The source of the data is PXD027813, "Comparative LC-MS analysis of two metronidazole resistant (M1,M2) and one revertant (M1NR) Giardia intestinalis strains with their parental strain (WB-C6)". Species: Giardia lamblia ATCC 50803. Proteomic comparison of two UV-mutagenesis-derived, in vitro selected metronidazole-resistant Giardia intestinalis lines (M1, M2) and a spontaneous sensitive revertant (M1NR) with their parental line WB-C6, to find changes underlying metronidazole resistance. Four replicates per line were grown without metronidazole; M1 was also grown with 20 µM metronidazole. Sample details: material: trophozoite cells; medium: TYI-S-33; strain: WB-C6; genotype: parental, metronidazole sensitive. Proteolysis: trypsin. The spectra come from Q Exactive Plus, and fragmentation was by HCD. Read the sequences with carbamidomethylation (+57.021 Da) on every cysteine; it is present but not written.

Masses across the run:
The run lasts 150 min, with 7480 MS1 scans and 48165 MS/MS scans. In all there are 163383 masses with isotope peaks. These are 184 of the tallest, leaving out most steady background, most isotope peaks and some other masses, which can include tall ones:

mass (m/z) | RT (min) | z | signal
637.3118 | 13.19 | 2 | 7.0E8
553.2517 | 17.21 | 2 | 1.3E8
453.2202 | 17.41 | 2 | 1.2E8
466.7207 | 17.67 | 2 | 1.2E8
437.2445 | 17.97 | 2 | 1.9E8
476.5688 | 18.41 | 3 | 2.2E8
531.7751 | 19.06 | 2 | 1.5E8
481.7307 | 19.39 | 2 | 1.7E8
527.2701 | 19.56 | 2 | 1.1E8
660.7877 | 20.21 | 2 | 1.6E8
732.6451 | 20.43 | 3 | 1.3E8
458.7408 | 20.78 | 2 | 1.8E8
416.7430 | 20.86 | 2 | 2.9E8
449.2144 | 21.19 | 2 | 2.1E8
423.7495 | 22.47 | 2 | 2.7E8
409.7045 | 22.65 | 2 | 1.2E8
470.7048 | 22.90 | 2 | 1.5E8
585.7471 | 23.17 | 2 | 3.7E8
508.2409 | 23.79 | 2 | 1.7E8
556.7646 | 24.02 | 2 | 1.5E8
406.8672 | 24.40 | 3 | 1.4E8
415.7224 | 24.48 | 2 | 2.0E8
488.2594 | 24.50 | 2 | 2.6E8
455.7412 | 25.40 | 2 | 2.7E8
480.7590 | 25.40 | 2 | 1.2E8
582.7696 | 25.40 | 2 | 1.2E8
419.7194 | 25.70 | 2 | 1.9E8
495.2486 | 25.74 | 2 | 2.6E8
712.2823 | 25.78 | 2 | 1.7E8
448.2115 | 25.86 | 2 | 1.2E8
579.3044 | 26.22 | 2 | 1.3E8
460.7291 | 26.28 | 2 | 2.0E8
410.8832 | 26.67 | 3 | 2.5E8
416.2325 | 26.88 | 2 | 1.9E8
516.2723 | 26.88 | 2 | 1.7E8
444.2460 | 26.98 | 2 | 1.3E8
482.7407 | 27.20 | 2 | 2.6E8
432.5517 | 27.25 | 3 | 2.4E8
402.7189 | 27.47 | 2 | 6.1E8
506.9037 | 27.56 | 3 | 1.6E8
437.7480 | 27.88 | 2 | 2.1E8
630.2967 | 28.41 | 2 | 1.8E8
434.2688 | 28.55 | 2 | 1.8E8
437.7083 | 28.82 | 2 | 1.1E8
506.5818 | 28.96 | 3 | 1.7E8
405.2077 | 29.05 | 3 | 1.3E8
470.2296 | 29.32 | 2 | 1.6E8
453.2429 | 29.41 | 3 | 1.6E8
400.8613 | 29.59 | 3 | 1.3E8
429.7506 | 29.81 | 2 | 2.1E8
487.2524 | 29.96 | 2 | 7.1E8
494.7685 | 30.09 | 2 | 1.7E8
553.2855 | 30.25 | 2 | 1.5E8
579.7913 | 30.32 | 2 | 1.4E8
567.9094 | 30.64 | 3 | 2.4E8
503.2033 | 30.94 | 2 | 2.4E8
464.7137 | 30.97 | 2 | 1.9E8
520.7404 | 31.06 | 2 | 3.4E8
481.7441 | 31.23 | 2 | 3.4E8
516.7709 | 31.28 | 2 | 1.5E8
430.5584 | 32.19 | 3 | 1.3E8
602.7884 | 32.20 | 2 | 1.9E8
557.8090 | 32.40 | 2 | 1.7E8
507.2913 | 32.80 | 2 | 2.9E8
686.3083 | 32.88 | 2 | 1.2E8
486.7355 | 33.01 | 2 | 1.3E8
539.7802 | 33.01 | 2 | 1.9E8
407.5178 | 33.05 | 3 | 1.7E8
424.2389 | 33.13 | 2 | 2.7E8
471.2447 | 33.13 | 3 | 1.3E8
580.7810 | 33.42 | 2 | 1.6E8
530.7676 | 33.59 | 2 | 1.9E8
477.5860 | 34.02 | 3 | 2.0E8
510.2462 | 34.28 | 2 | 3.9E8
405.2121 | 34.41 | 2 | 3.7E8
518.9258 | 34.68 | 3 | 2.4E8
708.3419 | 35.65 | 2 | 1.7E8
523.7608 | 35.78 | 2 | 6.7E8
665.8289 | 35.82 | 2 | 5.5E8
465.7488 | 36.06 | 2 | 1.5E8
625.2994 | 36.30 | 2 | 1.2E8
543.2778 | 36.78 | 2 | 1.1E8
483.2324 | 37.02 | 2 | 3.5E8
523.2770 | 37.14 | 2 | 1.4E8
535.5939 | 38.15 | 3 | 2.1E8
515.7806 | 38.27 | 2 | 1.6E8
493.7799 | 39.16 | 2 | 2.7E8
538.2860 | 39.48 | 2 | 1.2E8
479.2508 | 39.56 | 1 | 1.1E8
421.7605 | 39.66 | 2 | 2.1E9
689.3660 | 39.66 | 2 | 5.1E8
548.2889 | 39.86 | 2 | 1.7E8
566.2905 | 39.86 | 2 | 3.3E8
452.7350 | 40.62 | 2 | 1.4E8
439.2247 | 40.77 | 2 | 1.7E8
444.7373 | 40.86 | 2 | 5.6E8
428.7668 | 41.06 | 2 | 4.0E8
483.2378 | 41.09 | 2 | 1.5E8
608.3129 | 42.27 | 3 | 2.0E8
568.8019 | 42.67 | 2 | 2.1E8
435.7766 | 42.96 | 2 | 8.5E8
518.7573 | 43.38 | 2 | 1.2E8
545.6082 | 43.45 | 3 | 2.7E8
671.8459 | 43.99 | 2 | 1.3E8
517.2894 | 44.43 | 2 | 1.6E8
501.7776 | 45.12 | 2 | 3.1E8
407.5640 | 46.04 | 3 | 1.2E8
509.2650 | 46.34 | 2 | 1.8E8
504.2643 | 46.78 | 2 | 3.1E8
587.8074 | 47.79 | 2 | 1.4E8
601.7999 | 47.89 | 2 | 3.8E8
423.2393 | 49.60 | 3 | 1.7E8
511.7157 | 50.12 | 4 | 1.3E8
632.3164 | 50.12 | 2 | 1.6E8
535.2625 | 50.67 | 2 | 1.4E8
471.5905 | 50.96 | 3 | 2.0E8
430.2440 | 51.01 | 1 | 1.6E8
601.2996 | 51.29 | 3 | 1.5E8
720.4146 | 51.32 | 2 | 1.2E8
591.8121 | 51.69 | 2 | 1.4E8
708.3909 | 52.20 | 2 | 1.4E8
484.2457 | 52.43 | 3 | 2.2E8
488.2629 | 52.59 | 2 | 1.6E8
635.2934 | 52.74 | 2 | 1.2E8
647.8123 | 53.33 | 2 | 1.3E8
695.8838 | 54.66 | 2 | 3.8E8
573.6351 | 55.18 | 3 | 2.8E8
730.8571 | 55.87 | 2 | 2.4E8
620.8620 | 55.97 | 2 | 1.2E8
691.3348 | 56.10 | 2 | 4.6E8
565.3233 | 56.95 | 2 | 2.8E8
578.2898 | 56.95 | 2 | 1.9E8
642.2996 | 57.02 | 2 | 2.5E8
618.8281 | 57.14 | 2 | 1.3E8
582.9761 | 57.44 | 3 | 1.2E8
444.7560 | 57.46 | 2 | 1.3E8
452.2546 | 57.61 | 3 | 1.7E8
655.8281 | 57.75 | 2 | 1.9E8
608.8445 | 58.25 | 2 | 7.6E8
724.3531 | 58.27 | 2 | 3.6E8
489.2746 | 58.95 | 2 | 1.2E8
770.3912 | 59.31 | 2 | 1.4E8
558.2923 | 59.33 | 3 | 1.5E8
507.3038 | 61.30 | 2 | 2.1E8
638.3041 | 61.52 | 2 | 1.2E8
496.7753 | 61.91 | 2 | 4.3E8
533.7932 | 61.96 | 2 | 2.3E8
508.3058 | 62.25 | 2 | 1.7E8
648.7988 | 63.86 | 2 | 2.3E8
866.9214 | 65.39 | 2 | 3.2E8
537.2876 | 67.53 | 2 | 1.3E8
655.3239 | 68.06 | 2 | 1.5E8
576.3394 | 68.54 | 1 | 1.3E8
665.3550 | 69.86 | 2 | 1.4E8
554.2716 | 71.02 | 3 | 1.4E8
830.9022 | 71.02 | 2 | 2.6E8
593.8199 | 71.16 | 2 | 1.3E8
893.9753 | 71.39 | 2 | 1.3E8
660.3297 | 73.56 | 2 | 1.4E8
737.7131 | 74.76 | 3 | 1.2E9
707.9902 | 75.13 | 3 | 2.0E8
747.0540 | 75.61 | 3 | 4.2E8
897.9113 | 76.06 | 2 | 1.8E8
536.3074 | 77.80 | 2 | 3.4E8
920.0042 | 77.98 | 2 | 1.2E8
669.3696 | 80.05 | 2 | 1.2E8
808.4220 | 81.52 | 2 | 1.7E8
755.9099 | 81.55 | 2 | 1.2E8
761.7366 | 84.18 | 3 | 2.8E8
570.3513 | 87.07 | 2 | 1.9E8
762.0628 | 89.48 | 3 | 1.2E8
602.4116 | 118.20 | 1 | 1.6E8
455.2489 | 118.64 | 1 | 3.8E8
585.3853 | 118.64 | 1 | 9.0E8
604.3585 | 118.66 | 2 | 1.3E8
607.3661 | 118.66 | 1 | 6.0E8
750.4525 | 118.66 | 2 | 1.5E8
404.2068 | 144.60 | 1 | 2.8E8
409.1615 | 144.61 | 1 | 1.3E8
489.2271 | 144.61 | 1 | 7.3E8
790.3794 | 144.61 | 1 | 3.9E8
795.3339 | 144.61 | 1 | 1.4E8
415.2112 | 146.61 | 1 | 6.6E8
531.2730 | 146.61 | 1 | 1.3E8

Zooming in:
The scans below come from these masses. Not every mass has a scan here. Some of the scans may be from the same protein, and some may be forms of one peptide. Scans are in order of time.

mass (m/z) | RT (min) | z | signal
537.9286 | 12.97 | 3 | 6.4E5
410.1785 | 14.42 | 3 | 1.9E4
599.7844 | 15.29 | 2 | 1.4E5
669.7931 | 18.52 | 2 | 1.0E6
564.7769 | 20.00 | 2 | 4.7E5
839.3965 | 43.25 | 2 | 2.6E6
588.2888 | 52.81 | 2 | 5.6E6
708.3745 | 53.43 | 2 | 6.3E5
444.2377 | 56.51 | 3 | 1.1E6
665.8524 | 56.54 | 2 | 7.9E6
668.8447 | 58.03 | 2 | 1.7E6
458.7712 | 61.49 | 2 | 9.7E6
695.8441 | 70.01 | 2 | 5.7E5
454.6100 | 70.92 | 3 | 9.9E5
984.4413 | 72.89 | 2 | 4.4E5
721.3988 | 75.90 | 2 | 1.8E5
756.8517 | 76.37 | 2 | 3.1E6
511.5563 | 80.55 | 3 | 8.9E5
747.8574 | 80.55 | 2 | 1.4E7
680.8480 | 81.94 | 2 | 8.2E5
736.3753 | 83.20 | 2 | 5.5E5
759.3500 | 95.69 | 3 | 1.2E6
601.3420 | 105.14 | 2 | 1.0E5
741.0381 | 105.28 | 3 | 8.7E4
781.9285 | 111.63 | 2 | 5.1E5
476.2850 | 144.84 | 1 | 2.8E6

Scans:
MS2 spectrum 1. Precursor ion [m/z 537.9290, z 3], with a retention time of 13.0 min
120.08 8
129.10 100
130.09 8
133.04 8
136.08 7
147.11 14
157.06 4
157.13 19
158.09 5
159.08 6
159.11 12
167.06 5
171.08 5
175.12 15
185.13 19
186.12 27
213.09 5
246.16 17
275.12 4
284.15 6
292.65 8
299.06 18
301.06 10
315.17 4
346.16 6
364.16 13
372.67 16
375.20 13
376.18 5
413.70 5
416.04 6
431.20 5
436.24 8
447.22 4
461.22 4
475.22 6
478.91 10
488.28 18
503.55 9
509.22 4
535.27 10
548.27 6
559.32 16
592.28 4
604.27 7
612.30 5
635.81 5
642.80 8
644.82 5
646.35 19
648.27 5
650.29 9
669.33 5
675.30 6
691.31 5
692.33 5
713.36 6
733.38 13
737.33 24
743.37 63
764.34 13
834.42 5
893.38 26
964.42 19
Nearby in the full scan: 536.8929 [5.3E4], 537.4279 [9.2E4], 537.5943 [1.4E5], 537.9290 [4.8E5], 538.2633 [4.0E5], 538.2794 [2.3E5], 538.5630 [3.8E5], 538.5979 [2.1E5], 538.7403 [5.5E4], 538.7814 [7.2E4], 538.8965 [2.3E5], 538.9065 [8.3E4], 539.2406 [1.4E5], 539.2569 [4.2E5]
Peak annotations:
175.12  y1
246.16  y2
375.20  y3
488.28  y4
559.32  y5
646.35  y6
733.38  y7
834.42  y8
644.82  y12++
461.22  b4
691.31  b6
346.16  b6++
158.09  y1-NH3
315.17  y6-NH3++
635.81  y12-H2O++
431.20  b8-H2O++
159.11  a2
Plausible peptides: {"SVHHTESTSSAIEAR": "confident, 99%"}
Protein: DOP1 N-terminal domain-containing protein (GL50803_0087056, D3KGT3)

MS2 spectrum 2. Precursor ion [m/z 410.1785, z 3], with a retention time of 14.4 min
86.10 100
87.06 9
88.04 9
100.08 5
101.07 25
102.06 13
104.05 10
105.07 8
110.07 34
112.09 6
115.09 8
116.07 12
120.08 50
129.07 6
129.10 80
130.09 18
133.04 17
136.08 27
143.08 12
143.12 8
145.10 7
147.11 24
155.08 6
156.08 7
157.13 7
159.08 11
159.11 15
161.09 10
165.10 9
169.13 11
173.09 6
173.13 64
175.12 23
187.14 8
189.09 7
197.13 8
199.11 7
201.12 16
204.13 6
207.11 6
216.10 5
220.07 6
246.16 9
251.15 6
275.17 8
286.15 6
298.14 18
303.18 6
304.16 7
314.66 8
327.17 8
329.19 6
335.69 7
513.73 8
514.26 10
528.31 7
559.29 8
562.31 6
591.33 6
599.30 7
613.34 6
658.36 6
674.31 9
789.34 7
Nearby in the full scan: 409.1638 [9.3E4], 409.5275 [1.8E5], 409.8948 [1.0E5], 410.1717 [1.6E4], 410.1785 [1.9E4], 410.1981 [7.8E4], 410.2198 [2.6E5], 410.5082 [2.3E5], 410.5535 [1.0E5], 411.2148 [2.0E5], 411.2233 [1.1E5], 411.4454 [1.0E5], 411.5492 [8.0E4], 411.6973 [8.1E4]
Peak annotations: none made
Plausible peptides: no confident match

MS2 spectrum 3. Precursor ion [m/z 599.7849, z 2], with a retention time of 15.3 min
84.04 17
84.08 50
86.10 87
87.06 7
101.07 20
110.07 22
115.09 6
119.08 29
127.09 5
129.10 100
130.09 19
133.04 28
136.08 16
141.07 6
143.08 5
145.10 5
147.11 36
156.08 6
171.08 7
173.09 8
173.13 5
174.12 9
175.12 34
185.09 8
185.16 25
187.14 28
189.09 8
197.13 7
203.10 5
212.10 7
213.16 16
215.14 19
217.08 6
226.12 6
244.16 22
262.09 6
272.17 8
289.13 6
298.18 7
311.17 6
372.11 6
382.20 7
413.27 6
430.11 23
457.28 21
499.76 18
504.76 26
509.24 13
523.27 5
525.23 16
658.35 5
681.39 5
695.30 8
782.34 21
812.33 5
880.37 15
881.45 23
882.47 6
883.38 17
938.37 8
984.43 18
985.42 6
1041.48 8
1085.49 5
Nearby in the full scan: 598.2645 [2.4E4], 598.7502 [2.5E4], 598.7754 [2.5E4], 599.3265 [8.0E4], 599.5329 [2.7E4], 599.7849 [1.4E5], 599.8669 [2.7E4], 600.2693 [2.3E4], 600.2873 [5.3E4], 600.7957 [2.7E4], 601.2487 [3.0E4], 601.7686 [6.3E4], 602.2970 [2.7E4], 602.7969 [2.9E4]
Peak annotations:
147.11  y1
509.24  y4
695.30  y6
782.34  y7
883.38  y8
984.43  y9
1085.49  y10
215.14  b2
129.10  y1-H2O
130.09  y1-NH3
289.13  y2-H2O
197.13  b2-H2O
298.18  b3-H2O
187.14  a2
84.08  K-NH3 immonium
86.10  L/I immonium
133.04  C(cam) immonium
Plausible peptides: {"LTTTSADTTCK": "confident, 99%"}
Protein: WD-repeat protein (GL50803_0016500, A8BA42)

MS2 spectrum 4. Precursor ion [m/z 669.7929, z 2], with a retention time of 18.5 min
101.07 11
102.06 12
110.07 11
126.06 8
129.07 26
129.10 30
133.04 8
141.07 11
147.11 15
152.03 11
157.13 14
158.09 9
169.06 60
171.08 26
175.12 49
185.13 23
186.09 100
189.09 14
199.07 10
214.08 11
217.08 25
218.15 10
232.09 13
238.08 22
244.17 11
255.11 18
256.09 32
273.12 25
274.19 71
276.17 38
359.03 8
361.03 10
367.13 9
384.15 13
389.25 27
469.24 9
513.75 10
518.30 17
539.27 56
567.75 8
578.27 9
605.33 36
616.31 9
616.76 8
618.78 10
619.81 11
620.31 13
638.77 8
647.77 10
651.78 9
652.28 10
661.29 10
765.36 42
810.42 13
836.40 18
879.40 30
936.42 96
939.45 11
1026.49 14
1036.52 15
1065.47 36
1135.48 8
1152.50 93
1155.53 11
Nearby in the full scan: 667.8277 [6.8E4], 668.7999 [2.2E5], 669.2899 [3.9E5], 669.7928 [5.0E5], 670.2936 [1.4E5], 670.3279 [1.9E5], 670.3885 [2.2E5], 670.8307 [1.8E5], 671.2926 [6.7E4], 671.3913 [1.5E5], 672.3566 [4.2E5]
Peak annotations:
175.12  y1
276.17  y2
389.25  y3
518.30  y4
605.33  y5
765.36  y6
879.40  y7
936.42  y8
1065.47  y9
1152.50  y10
186.09  b2
273.12  b3
1135.48  y10-NH3
567.75  y10-H2O++
169.06  b2-NH3
255.11  b3-H2O
256.09  b3-NH3
384.15  b4-H2O
158.09  a2
189.09  internal SE-CO
199.07  internal SE-H2O
217.08  internal SE
101.07  Q immonium
102.06  E immonium
133.04  C(cam) immonium
Plausible peptides: {"GQSEGNCSEITR at M+1": "confident, 99%"}
Protein: Coatomer beta subunit (GL50803_0088082, A8B1Y6)

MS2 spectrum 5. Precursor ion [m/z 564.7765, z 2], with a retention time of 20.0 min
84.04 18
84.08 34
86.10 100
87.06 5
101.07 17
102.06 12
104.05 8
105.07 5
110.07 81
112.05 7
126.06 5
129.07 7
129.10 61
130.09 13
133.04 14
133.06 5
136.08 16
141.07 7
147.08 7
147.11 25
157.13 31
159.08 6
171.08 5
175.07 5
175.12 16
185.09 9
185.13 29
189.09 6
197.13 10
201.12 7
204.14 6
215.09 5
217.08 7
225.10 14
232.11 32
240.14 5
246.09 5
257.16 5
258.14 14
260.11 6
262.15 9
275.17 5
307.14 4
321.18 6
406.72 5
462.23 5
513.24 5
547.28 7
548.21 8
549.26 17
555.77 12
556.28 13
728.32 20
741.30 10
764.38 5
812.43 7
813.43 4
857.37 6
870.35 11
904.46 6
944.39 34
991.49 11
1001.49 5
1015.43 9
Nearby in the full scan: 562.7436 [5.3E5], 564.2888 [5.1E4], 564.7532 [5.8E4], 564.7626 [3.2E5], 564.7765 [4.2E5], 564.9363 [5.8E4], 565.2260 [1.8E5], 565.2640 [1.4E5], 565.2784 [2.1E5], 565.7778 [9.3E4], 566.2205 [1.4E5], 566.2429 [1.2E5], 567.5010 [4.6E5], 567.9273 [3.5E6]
Peak annotations:
147.11  y1
275.17  y2
904.46  y7
991.49  y8
225.10  b2
741.30  b6
129.10  y1-H2O
130.09  y1-NH3
257.16  y2-H2O
258.14  y2-NH3
555.77  precursor-H2O++
84.04  E-H2O immonium
84.08  K-NH3 immonium
86.10  L/I immonium
87.06  N immonium
101.07  Q immonium
102.06  E immonium
110.07  H immonium
133.04  C(cam) immonium
556.28  precursor-H2O++ 13C
Plausible peptides: {"HSELNCLQK": "confident, 99%"}
Protein: Tubulin specific chaperone E (GL50803_0016535, A0A644F946)

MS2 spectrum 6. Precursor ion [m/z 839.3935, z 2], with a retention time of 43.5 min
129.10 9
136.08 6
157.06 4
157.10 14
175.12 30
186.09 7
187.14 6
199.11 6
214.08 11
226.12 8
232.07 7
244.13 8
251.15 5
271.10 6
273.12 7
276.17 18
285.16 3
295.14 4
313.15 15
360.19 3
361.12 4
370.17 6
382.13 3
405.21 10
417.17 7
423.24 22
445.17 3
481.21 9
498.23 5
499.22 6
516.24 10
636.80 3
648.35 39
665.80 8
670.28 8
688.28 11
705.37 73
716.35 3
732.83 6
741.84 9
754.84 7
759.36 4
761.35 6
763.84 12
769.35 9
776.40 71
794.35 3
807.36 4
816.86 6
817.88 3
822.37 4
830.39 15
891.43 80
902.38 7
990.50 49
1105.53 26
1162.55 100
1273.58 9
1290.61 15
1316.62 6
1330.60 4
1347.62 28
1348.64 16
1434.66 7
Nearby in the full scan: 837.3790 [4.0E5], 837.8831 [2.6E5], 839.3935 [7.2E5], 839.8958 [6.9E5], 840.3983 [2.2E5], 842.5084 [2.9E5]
Peak annotations:
175.12  y1
276.17  y2
423.24  y3
648.35  y5
705.37  y6
776.40  y7
891.43  y8
990.50  y9
1105.53  y10
1162.55  y11
1290.61  y12
1347.62  y13
1434.66  y14
761.35  y15++
157.10  b2
244.13  b3
516.24  b6
688.28  b8
902.38  b10
1273.58  y12-NH3
636.80  y12-H2O++
1330.60  y13-NH3
665.80  y13-NH3++
226.12  b3-H2O
313.15  b4-H2O
370.17  b5-H2O
498.23  b6-H2O
499.22  b6-NH3
670.28  b8-H2O
769.35  b9-H2O
129.10  a2
830.39  precursor-H2O++
186.09  internal GQ
273.12  internal SGQ
Plausible peptides: {"VGSSGQGDVDAGPQFTR": "confident, 99%"}
Protein: Ankyrin repeat protein 1 (GL50803_00102813, A8BAG8)

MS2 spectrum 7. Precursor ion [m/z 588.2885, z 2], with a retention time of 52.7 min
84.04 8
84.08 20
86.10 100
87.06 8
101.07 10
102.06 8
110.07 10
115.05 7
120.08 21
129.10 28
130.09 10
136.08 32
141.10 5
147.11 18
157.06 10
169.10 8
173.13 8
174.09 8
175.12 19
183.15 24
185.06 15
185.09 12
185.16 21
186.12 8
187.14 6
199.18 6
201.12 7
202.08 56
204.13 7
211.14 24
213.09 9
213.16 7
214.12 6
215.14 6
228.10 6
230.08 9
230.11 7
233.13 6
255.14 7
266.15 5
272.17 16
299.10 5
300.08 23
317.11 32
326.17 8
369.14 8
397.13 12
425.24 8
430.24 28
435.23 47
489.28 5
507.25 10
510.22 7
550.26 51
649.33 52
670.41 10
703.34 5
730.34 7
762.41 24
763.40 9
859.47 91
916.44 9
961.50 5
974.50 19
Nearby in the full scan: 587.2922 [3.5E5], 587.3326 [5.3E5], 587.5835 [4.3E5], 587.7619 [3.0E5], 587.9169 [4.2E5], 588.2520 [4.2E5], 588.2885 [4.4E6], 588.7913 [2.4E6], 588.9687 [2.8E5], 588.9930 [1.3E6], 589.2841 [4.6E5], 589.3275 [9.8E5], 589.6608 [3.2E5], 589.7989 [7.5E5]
Peak annotations:
175.12  y1
272.17  y2
435.23  y3
550.26  y4
649.33  y5
762.41  y6
859.47  y7
430.24  y7++
974.50  y8
202.08  b2
317.11  b3
255.14  y2-NH3
185.06  b2-NH3
299.10  b3-H2O
300.08  b3-NH3
397.13  b4-NH3
510.22  b5-NH3
174.09  a2
183.15  internal PL-CO
185.09  internal DP-CO
185.16  internal LV-CO
211.14  internal PL
213.09  internal DP
213.16  internal LV
230.08  internal ND
326.17  internal DPL
425.24  internal DPLV
86.10  L/I immonium
87.06  N immonium
136.08  Y immonium
Plausible peptides: {"SNDPLVDYPR": "confident, 99%"}
Protein: Ankyrin repeat protein 1 (GL50803_00102813, A8BAG8)

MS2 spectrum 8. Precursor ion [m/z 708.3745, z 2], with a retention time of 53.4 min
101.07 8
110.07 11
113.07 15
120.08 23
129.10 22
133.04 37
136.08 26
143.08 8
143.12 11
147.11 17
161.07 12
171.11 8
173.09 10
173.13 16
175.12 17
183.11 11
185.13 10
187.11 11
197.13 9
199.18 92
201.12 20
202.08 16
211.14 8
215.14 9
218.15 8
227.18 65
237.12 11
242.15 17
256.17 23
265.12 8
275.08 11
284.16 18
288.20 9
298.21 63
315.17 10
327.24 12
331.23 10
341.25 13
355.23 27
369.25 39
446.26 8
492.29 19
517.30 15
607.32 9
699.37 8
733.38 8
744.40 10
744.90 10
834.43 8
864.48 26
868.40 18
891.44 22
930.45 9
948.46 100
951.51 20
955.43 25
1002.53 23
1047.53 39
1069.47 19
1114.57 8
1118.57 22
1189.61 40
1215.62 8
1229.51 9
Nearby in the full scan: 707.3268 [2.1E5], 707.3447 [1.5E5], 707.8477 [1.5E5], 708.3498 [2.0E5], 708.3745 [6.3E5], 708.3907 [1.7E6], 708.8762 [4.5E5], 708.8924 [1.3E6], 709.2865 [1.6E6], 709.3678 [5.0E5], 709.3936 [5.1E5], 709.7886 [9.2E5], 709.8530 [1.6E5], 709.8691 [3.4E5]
Peak annotations:
147.11  y1
218.15  y2
331.23  y3
864.48  y8
951.51  y9
1114.57  y10
1215.62  y11
201.12  b2
129.10  y1-H2O
183.11  b2-H2O
284.16  b3-H2O
173.13  a2
699.37  precursor-H2O++
136.08  Y immonium
Plausible peptides: {"VTTYSPAYTTLAK": "confident, 99%"}
Protein: Coatomer beta subunit (GL50803_0088082, A8B1Y6)

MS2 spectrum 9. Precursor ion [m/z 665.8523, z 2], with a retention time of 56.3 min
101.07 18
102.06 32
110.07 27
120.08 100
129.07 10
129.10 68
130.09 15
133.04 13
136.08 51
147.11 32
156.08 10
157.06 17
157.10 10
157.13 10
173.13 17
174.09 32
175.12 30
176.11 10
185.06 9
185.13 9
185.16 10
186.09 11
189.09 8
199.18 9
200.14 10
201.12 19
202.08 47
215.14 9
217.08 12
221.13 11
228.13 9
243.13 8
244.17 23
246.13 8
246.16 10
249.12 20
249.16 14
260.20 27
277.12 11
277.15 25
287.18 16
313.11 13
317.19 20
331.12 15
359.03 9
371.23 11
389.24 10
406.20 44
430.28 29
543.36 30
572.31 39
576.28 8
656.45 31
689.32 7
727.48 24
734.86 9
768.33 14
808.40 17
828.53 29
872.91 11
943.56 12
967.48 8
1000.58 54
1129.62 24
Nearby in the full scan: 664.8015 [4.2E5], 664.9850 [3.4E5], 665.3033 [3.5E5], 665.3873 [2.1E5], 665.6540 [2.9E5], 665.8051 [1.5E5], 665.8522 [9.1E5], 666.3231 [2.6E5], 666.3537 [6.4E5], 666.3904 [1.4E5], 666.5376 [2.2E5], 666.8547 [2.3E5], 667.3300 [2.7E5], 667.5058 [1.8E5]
Peak annotations:
175.12  y1
246.16  y2
317.19  y3
430.28  y4
543.36  y5
656.45  y6
727.48  y7
828.53  y8
943.56  y9
1000.58  y10
1129.62  y11
202.08  b2
331.12  b3
185.06  b2-NH3
313.11  b3-H2O
174.09  a2
102.06  E immonium
Plausible peptides: {"NSEGDTALIIAAR": "confident, 99%"}
Protein: Ankyrin repeat protein 1 (GL50803_00102813, A8BAG8)

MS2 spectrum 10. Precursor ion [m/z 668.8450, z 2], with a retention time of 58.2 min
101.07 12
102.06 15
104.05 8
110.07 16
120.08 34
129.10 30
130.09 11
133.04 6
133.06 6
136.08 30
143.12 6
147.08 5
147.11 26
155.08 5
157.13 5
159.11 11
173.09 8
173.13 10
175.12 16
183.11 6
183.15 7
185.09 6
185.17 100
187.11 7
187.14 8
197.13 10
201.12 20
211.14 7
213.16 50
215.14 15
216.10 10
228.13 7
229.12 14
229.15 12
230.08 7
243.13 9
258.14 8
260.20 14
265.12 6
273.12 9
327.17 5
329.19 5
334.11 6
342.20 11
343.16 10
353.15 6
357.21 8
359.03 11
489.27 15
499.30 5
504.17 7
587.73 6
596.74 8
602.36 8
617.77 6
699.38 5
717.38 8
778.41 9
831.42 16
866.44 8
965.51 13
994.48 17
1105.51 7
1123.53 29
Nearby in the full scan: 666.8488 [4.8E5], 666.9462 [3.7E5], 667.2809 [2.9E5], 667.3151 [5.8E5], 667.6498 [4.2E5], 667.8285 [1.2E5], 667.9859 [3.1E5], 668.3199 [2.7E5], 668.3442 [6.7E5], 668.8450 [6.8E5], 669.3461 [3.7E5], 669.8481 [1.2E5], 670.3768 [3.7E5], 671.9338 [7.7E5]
Peak annotations:
175.12  y1
866.44  y7
965.51  y8
216.10  b2
273.12  b3
101.07  Q immonium
102.06  E immonium
120.08  F immonium
Plausible peptides: {"TNGVVESIQFSR": "probable, 90%"}
Protein: WD-repeat protein (GL50803_0016500, A8BA42)

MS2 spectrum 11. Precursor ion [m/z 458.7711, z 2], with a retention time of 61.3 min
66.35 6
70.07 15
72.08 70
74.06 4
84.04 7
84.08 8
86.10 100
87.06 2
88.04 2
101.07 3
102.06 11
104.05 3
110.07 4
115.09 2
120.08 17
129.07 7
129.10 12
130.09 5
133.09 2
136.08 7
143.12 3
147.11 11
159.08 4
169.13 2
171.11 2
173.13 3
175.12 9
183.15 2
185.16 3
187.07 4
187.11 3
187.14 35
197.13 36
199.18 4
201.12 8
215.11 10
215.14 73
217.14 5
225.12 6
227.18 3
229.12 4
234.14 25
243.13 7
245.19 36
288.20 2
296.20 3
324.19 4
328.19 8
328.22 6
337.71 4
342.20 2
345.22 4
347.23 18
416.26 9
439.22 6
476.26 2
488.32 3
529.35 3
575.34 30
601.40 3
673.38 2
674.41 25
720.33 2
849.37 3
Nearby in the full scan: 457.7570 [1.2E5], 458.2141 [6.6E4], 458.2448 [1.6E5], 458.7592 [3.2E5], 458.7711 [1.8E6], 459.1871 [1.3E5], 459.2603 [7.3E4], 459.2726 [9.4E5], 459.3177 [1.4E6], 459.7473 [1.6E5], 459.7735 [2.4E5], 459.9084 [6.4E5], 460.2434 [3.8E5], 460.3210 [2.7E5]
Peak annotations:
147.11  y1
234.14  y2
347.23  y3
575.34  y5
674.41  y6
337.71  y6++
243.13  b2
342.20  b3
129.10  y1-H2O
130.09  y1-NH3
225.12  b2-H2O
324.19  b3-H2O
439.22  b4-H2O
102.06  a1
215.14  a2
173.13  internal LS-CO
199.18  internal IL-CO
201.12  internal LS
227.18  internal IL
229.12  internal DI
328.19  internal IVD
72.08  V immonium
84.04  E-H2O immonium
84.08  K-NH3 immonium
86.10  L/I immonium
88.04  D immonium
Plausible peptides: {"EIVDILSK": "probable, 95%"}
Protein: Ankyrin repeat protein 1 (GL50803_00102813, A8BAG8)

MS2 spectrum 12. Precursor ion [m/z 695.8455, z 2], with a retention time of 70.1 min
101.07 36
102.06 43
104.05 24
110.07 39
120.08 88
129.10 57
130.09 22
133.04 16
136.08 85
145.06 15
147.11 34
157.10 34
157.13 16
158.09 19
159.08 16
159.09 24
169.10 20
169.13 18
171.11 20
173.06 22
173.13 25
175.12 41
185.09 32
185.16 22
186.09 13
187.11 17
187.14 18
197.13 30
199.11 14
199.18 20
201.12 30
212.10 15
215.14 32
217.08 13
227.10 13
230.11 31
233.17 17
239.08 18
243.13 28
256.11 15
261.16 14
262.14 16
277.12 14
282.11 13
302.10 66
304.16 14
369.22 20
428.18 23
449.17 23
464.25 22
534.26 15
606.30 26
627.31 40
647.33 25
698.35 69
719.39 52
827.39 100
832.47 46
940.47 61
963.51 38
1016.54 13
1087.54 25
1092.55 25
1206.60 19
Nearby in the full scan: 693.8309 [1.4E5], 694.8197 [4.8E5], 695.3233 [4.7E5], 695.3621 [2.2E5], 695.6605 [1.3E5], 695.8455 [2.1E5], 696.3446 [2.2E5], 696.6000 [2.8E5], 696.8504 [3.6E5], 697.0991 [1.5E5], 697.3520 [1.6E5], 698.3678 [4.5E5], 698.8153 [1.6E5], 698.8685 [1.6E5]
Peak annotations:
175.12  y1
606.30  y5
719.39  y6
832.47  y7
963.51  y8
1092.55  y9
1206.60  y10
185.09  b2
428.18  b4
158.09  y1-NH3
282.11  b3-NH3
157.10  a2
102.06  E immonium
104.05  M immonium
133.04  C(cam) immonium
Plausible peptides: {"SPNEMILCSALR": "confident, 99%"}
Protein: Coatomer beta subunit (GL50803_0088082, A8B1Y6)

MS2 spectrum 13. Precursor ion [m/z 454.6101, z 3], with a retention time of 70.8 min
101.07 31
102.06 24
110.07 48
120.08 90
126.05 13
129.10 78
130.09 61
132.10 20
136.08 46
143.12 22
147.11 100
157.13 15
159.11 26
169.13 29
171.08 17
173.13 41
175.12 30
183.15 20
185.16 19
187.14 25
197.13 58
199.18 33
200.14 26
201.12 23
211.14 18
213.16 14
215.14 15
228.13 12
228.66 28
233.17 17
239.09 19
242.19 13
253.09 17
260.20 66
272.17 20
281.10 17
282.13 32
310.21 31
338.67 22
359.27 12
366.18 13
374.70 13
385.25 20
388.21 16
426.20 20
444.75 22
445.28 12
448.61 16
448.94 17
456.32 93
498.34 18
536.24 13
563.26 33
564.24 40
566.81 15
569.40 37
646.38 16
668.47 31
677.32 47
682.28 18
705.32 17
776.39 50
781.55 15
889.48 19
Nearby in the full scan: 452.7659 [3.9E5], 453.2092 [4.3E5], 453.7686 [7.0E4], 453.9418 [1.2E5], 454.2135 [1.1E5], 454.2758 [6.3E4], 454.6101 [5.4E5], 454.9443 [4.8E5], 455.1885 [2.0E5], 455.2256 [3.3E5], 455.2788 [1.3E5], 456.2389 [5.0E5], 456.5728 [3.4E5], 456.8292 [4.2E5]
Peak annotations:
147.11  y1
260.20  y2
359.27  y3
456.32  y4
228.66  y4++
569.40  y5
668.47  y6
781.55  y7
129.10  y1-H2O
130.09  y1-NH3
242.19  y2-H2O
426.20  b4-H2O
563.26  b5-H2O
564.24  b5-NH3
282.13  b5-H2O++
677.32  b6-NH3
338.67  b6-H2O++
776.39  b7-NH3
388.21  b7-H2O++
889.48  b8-NH3
444.75  b8-H2O++
101.07  a1
448.61  precursor-H2O+++
169.13  internal PV-CO
173.13  internal SI-CO
183.15  internal LP-CO
185.16  internal LV-CO
197.13  internal PV
201.12  internal SI
211.14  internal LP
213.16  internal LV
253.09  internal DH
310.21  internal VLP
366.18  internal IDH
110.07  H immonium
448.94  precursor-H2O+++ 13C
Plausible peptides: {"QSIDHLVLPVIK": "confident, 99%"}
Protein: Coatomer beta subunit (GL50803_0088082, A8B1Y6)

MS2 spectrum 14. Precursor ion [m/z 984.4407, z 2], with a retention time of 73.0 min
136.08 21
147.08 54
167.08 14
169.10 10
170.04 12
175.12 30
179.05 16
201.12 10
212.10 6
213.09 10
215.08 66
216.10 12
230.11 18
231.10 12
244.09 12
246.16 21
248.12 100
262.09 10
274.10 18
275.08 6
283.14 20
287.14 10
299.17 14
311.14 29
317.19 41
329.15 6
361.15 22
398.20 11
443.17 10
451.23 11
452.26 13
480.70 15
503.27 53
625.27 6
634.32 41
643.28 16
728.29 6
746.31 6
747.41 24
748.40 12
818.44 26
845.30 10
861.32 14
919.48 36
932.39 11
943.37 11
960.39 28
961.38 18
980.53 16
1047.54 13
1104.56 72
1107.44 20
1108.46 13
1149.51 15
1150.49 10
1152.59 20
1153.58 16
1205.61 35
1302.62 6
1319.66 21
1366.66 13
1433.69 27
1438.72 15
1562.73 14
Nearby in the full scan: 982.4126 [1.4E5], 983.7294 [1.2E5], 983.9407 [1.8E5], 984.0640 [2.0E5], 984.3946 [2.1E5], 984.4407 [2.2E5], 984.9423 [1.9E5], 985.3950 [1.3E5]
Peak annotations:
175.12  y1
246.16  y2
317.19  y3
503.27  y4
634.32  y5
818.44  y7
919.48  y8
1047.54  y9
1104.56  y10
1205.61  y11
1319.66  y12
1433.69  y13
1562.73  y14
274.10  b3
1302.62  y12-NH3
845.30  b8-H2O
287.14  internal TGQ
Plausible peptides: {"ESGMENNTGQTALMWAAR at M+1": "confident, 99%"}
Protein: Ankyrin repeat protein 1 (GL50803_00102813, A8BAG8)

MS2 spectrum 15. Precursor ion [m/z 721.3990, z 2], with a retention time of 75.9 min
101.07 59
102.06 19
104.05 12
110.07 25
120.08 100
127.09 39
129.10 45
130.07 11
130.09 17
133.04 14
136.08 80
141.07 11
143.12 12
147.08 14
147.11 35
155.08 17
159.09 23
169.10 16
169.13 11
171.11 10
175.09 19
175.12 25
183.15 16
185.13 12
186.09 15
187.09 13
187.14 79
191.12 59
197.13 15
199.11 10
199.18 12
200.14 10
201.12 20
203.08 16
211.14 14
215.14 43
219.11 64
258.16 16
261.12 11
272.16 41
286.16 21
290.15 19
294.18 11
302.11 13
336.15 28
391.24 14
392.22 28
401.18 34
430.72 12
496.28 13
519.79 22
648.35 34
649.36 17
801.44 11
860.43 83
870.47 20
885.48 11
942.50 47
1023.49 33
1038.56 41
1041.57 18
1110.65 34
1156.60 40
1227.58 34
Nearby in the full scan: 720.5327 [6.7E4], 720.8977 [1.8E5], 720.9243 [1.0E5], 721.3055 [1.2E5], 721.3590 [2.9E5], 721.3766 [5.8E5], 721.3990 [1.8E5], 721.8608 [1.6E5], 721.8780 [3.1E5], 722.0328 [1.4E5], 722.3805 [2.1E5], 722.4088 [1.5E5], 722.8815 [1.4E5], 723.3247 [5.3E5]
Peak annotations:
147.11  y1
801.44  y7
1110.65  y10
203.08  b2
129.10  y1-H2O
130.09  y1-NH3
392.22  y7-H2O++
175.09  a2
101.07  Q immonium
104.05  M immonium
Plausible peptides: {"AMQPLVQLDLGQK at M+1": "possible, 55%", "anything else": "possible, 45%"}
Protein: WD-repeat protein (GL50803_0016500, A8BA42), if the peptide is right

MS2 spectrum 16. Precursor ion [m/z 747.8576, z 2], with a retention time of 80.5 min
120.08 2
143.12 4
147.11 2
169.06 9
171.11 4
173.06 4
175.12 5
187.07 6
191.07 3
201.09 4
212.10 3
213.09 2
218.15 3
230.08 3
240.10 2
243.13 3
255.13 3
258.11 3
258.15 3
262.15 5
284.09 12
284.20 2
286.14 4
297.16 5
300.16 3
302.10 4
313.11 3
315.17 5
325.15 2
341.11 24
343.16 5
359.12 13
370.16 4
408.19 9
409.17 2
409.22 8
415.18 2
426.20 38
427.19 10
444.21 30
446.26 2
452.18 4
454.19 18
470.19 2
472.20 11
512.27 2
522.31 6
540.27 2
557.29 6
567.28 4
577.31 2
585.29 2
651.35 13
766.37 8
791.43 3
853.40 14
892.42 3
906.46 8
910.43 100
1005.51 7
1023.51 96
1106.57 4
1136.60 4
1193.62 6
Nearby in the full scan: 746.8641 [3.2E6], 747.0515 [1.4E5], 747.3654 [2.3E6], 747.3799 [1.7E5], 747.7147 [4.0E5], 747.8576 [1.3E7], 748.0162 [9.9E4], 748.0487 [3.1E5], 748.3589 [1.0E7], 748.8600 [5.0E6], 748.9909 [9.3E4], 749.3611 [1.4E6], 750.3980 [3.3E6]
Peak annotations:
175.12  y1
262.15  y2
409.22  y3
522.31  y4
651.35  y5
766.37  y6
853.40  y7
910.43  y8
1023.51  y9
1136.60  y10
1193.62  y11
187.07  b2
302.10  b3
359.12  b4
472.20  b5
585.29  b6
892.42  y8-H2O
169.06  b2-H2O
284.09  b3-H2O
341.11  b4-H2O
454.19  b5-H2O
567.28  b6-H2O
444.21  a5
557.29  a6
143.12  internal GI-CO
171.11  internal GI
173.06  internal GD
230.08  internal GDG
243.13  internal EI
258.15  internal LGS
284.20  internal GIL
286.14  internal DGI
343.16  internal GDGI
120.08  F immonium
Plausible peptides: {"EGDGILGSDEIFSR": "confident, 99%"}
Protein: Transporter, MFS superfamily protein (GL50803_0040224, A0A644F391)
Likely co-fragmented peptide: EGAETVDTLMDIAK/2 at m/z 746.86, with y1 147.11, y2 218.15, b3 258.11, y4 446.26, y7 791.43, y8 906.46, y10 1106.57

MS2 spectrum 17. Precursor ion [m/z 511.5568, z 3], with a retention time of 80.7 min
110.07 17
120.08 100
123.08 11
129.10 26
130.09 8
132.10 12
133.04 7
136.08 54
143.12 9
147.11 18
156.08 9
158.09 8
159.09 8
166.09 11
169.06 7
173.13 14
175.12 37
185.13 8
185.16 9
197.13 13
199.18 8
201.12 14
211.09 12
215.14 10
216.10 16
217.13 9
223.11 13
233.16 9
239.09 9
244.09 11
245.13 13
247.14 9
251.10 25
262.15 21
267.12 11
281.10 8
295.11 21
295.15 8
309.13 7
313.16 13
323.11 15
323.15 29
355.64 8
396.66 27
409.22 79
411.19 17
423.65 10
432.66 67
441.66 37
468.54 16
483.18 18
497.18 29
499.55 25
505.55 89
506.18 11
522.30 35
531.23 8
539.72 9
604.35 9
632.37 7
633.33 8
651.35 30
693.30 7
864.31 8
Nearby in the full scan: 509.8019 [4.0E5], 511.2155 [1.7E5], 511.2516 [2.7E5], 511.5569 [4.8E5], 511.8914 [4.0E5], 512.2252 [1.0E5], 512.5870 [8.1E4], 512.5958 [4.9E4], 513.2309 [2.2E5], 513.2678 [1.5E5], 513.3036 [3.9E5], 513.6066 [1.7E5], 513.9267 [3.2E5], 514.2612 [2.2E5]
Peak annotations:
175.12  y1
262.15  y2
409.22  y3
522.30  y4
651.35  y5
531.23  y9++
411.19  y11+++
468.54  y13+++
158.09  y1-NH3
245.13  y2-NH3
633.33  y5-H2O
693.30  y13-H2O++
169.06  b2-H2O
864.31  b9-H2O
505.55  precursor-H2O+++
120.08  F immonium
Plausible peptides: {"EGDGILGSDEIFSR with a calcium ion in place of two protons (+37.947 Da); the site is not settled": "possible, 40%", "anything else": "possible, 60%"}
Protein: Transporter, MFS superfamily protein (GL50803_0040224, A0A644F391), if the peptide is right

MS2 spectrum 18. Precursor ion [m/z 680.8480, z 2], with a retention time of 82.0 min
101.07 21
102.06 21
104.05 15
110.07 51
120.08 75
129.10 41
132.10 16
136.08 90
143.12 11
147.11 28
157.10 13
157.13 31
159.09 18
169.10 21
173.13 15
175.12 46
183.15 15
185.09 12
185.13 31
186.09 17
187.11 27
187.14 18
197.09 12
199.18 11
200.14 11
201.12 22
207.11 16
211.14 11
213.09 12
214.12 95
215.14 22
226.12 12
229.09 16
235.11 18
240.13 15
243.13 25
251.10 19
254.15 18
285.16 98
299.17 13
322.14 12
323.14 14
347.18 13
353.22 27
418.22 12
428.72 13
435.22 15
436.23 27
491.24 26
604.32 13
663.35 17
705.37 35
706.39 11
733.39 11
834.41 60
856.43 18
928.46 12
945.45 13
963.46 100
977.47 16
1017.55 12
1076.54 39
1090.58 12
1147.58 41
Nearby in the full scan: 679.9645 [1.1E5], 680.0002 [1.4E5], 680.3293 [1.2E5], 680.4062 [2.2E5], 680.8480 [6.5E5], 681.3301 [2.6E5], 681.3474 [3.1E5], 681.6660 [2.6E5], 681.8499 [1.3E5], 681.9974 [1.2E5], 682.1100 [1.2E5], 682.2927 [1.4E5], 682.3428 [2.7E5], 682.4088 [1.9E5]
Peak annotations:
175.12  y1
491.24  y4
604.32  y5
705.37  y6
834.41  y7
963.46  y8
1076.54  y9
1147.58  y10
214.12  b2
285.16  b3
945.45  y8-H2O
197.09  b2-NH3
299.17  internal NAL
102.06  E immonium
104.05  M immonium
Plausible peptides: {"VNALEETINAMR": "confident, 99%"}
Protein: WD-repeat protein (GL50803_0016500, A8BA42)

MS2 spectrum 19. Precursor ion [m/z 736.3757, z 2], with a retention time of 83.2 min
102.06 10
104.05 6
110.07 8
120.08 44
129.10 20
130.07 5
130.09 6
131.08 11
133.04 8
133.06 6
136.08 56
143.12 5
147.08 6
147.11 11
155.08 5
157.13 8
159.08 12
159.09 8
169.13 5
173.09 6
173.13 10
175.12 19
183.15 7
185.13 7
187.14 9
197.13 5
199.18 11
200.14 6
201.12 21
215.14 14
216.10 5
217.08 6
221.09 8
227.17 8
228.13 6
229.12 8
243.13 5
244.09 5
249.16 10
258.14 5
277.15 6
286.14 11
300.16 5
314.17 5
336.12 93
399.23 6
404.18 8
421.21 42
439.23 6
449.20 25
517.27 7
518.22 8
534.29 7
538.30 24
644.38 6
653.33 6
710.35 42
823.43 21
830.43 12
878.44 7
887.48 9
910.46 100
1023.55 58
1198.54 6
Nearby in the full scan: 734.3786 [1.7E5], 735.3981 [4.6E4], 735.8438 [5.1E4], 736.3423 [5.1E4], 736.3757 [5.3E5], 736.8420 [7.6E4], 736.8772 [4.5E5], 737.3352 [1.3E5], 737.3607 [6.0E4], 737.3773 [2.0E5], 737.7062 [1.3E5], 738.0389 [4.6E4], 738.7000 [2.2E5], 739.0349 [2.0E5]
Peak annotations:
175.12  y1
439.23  y3
538.30  y4
653.33  y5
710.35  y6
823.43  y7
910.46  y8
1023.55  y9
221.09  b2
336.12  b3
449.20  b4
421.21  a4
173.13  internal IS-CO
199.18  internal II-CO
201.12  internal IS
227.17  internal II
229.12  internal DI
258.14  internal SLG
286.14  internal GDI
399.23  internal GDII
136.08  Y immonium
Plausible peptides: {"YGDIISLGDVYTR": "confident, 99%"}
Protein: Coatomer beta subunit (GL50803_0088082, A8B1Y6)

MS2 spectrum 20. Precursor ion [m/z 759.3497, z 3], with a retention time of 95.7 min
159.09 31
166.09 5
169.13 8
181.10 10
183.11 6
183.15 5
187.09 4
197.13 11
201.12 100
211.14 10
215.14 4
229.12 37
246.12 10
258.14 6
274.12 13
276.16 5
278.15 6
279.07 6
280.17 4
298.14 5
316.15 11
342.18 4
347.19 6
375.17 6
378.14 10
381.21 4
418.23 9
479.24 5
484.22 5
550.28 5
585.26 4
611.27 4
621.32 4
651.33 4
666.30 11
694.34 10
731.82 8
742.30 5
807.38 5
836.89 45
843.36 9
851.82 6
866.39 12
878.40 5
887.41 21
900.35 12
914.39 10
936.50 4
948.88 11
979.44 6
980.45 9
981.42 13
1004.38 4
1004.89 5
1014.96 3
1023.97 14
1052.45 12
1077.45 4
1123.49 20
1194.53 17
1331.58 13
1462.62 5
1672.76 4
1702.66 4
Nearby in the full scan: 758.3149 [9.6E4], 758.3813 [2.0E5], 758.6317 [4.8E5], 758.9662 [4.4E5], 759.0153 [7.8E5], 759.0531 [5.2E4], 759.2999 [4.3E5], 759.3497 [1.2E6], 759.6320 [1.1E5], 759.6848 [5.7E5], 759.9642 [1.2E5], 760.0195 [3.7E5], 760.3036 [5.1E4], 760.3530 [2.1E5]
Peak annotations:
276.16  y2
347.19  y3
418.23  y4
694.34  y6
866.39  y8
981.42  y9
1052.45  y10
1123.49  y11
1194.53  y12
1331.58  y13
666.30  y13++
1462.62  y14
731.82  y14++
1672.76  y16
836.89  y16++
887.41  y17++
980.45  y18++
1023.97  y19++
229.12  b2
316.15  b3
258.14  y2-H2O
878.40  y17-H2O++
1014.96  y19-H2O++
298.14  b3-H2O
484.22  b4-H2O
585.26  b5-H2O
201.12  a2
183.15  internal PL-CO
211.14  internal PL
246.12  internal SW-CO
274.12  internal SW
342.18  internal PLM
375.17  internal SWT
479.24  internal PLMH
550.28  internal PLMHA
621.32  internal PLMHAA
159.09  W immonium
Plausible peptides: {"DLSWTPLMHAAADGDFEAAEK at M+1": "confident, 99%"}
Protein: Ankyrin repeat protein 1 (GL50803_00102813, A8BAG8)

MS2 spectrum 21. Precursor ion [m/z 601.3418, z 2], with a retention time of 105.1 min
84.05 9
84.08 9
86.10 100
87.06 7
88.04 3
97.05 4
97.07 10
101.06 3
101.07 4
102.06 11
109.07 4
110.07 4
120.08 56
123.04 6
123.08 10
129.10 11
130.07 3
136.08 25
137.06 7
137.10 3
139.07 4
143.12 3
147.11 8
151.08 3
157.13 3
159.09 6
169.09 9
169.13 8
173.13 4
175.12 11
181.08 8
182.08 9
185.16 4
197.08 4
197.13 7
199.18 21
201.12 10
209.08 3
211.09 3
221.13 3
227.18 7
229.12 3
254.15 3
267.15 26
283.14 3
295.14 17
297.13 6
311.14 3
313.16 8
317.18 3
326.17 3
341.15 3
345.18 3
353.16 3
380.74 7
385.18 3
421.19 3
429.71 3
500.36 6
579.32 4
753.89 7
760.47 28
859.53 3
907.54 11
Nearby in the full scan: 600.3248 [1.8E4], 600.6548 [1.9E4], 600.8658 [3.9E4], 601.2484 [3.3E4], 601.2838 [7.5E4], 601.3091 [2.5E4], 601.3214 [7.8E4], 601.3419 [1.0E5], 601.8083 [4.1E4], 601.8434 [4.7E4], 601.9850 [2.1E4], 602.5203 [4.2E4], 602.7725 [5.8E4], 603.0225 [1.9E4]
Peak annotations:
175.12  y1
500.36  y4
760.47  y6
380.74  y6++
907.54  y7
295.14  b2
267.15  a2
199.18  internal II-CO
227.18  internal II
86.10  L/I immonium
120.08  F immonium
136.08  Y immonium
Plausible peptides: {"FFFPYIIVR": "probable, 95%"}
Protein: Transporter, MFS superfamily protein (GL50803_0040224, A0A644F391)

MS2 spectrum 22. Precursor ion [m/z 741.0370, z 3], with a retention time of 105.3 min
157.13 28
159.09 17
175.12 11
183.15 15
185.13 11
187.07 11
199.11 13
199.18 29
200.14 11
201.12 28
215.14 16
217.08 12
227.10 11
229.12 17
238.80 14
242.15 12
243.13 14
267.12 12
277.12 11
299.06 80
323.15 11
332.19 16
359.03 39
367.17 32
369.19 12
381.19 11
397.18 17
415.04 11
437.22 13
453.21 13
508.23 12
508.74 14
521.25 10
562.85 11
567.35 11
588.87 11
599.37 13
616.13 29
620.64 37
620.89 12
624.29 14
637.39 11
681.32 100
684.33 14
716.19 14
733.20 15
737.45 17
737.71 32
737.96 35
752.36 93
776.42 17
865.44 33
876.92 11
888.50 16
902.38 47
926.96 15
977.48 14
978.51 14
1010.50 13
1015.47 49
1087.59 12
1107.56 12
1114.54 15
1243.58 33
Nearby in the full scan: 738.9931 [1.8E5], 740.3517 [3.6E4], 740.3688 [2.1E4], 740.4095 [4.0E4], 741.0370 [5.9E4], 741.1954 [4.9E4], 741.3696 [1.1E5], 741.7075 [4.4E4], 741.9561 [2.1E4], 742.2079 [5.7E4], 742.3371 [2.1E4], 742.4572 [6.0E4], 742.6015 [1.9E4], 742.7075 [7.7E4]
Peak annotations:
332.19  y4
624.29  y6
681.32  y7
752.36  y8
865.44  y9
1107.56  y11
902.38  b9
1015.47  b10
508.23  b10++
1114.54  b11
1243.58  b12
200.14  y2-H2O
201.12  y2-NH3
242.15  internal LAG
508.74  b10++ 13C
Plausible peptides: {"MAAAHGYAEIVELLAGYEGGAK": "probable, 90%"}
Protein: Ankyrin repeat protein 1 (GL50803_00102813, A8BAG8)

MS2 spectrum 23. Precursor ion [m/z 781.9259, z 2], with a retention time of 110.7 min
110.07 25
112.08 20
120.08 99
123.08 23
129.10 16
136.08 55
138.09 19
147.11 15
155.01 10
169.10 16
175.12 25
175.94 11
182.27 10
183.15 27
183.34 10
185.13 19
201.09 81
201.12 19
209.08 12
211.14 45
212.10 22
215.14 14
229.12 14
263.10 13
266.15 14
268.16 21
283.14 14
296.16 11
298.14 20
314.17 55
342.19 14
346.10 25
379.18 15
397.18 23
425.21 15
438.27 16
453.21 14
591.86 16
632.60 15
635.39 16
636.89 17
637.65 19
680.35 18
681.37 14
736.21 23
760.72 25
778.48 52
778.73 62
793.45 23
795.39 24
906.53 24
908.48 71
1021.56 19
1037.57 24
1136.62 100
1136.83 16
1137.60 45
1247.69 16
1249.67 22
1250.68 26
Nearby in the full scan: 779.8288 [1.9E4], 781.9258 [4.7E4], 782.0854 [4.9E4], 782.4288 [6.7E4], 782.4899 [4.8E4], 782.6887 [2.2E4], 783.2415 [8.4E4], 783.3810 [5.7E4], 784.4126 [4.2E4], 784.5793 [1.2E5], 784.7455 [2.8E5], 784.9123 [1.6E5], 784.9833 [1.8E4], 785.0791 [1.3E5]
Peak annotations:
175.12  y1
795.39  y6
908.48  y7
1021.56  y8
1249.67  y10
201.09  b2
314.17  b3
296.16  b3-H2O
136.08  Y immonium
1250.68  y10 13C
Plausible peptides: {"EALLDIIQTVYER": "probable, 90%"}
Protein: DOP1 N-terminal domain-containing protein (GL50803_0087056, D3KGT3)

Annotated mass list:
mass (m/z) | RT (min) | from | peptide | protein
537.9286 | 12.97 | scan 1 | SVHHTESTSSAIEAR | DOP1 N-terminal domain-containing protein (D3KGT3)
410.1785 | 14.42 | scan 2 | not assigned | -
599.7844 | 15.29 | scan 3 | LTTTSADTTCK | WD-repeat protein (A8BA42)
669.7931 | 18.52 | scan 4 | GQSEGNCSEITR at M+1 | Coatomer beta subunit (A8B1Y6)
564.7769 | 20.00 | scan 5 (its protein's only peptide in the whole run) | HSELNCLQK | Tubulin specific chaperone E (A0A644F946) (rests on one peptide)
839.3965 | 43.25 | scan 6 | VGSSGQGDVDAGPQFTR | Ankyrin repeat protein 1 (A8BAG8)
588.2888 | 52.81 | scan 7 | SNDPLVDYPR | Ankyrin repeat protein 1 (A8BAG8)
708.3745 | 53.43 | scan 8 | VTTYSPAYTTLAK | Coatomer beta subunit (A8B1Y6)
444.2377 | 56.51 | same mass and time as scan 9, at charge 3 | NSEGDTALIIAAR | Ankyrin repeat protein 1 (A8BAG8)
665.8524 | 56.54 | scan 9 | NSEGDTALIIAAR | Ankyrin repeat protein 1 (A8BAG8)
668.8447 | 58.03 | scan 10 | TNGVVESIQFSR | WD-repeat protein (A8BA42)
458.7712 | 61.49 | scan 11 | EIVDILSK | Ankyrin repeat protein 1 (A8BAG8)
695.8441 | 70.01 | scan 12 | SPNEMILCSALR | Coatomer beta subunit (A8B1Y6)
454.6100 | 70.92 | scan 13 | QSIDHLVLPVIK | Coatomer beta subunit (A8B1Y6)
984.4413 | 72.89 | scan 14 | ESGMENNTGQTALMWAAR at M+1 | Ankyrin repeat protein 1 (A8BAG8)
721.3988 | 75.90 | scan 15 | AMQPLVQLDLGQK at M+1 (uncertain) | WD-repeat protein (A8BA42), if the peptide is right
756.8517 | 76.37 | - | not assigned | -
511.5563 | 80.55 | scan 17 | EGDGILGSDEIFSR with a calcium ion in place of two protons (+37.947 Da) (unlocalised) (only a guess) | Transporter, MFS superfamily protein (A0A644F391), if the peptide is right
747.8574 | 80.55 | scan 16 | EGDGILGSDEIFSR | Transporter, MFS superfamily protein (A0A644F391)
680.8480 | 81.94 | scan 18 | VNALEETINAMR | WD-repeat protein (A8BA42)
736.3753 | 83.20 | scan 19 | YGDIISLGDVYTR | Coatomer beta subunit (A8B1Y6)
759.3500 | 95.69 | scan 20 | DLSWTPLMHAAADGDFEAAEK at M+1 | Ankyrin repeat protein 1 (A8BAG8)
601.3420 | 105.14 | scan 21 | FFFPYIIVR | Transporter, MFS superfamily protein (A0A644F391)
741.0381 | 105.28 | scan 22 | MAAAHGYAEIVELLAGYEGGAK | Ankyrin repeat protein 1 (A8BAG8)
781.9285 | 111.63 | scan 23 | EALLDIIQTVYER | DOP1 N-terminal domain-containing protein (D3KGT3)
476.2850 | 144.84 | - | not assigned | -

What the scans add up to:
- Scans 1 and 23: 2 peptides of DOP1 N-terminal domain-containing protein (GL50803_0087056, D3KGT3). These scans cover residues 115-127 and 798-812 of its 2096 residues.
- Scans 3, 10 and 18: 3 peptides of WD-repeat protein (GL50803_0016500, A8BA42). These scans cover residues 235-246, 438-448 and 686-697 of its 716 residues. Scan 15 may belong here too.
- Scans 4, 8, 12, 13 and 19: 5 peptides of Coatomer beta subunit (GL50803_0088082, A8B1Y6). These scans cover residues 46-57, 103-114, 158-170, 278-289 and 429-441 of its 1048 residues.
- Scans 6, 7, 9, 11, 14, 20 and 22: 7 peptides of Ankyrin repeat protein 1 (GL50803_00102813, A8BAG8). These scans cover residues 11-48, 57-69, 134-155, 171-180, 246-263 and 336-343 of its 343 residues.
- Scans 16 and 21: 2 peptides of Transporter, MFS superfamily protein (GL50803_0040224, A0A644F391). These scans cover residues 8-21 and 353-361 of its 583 residues. Scan 17 may belong here too.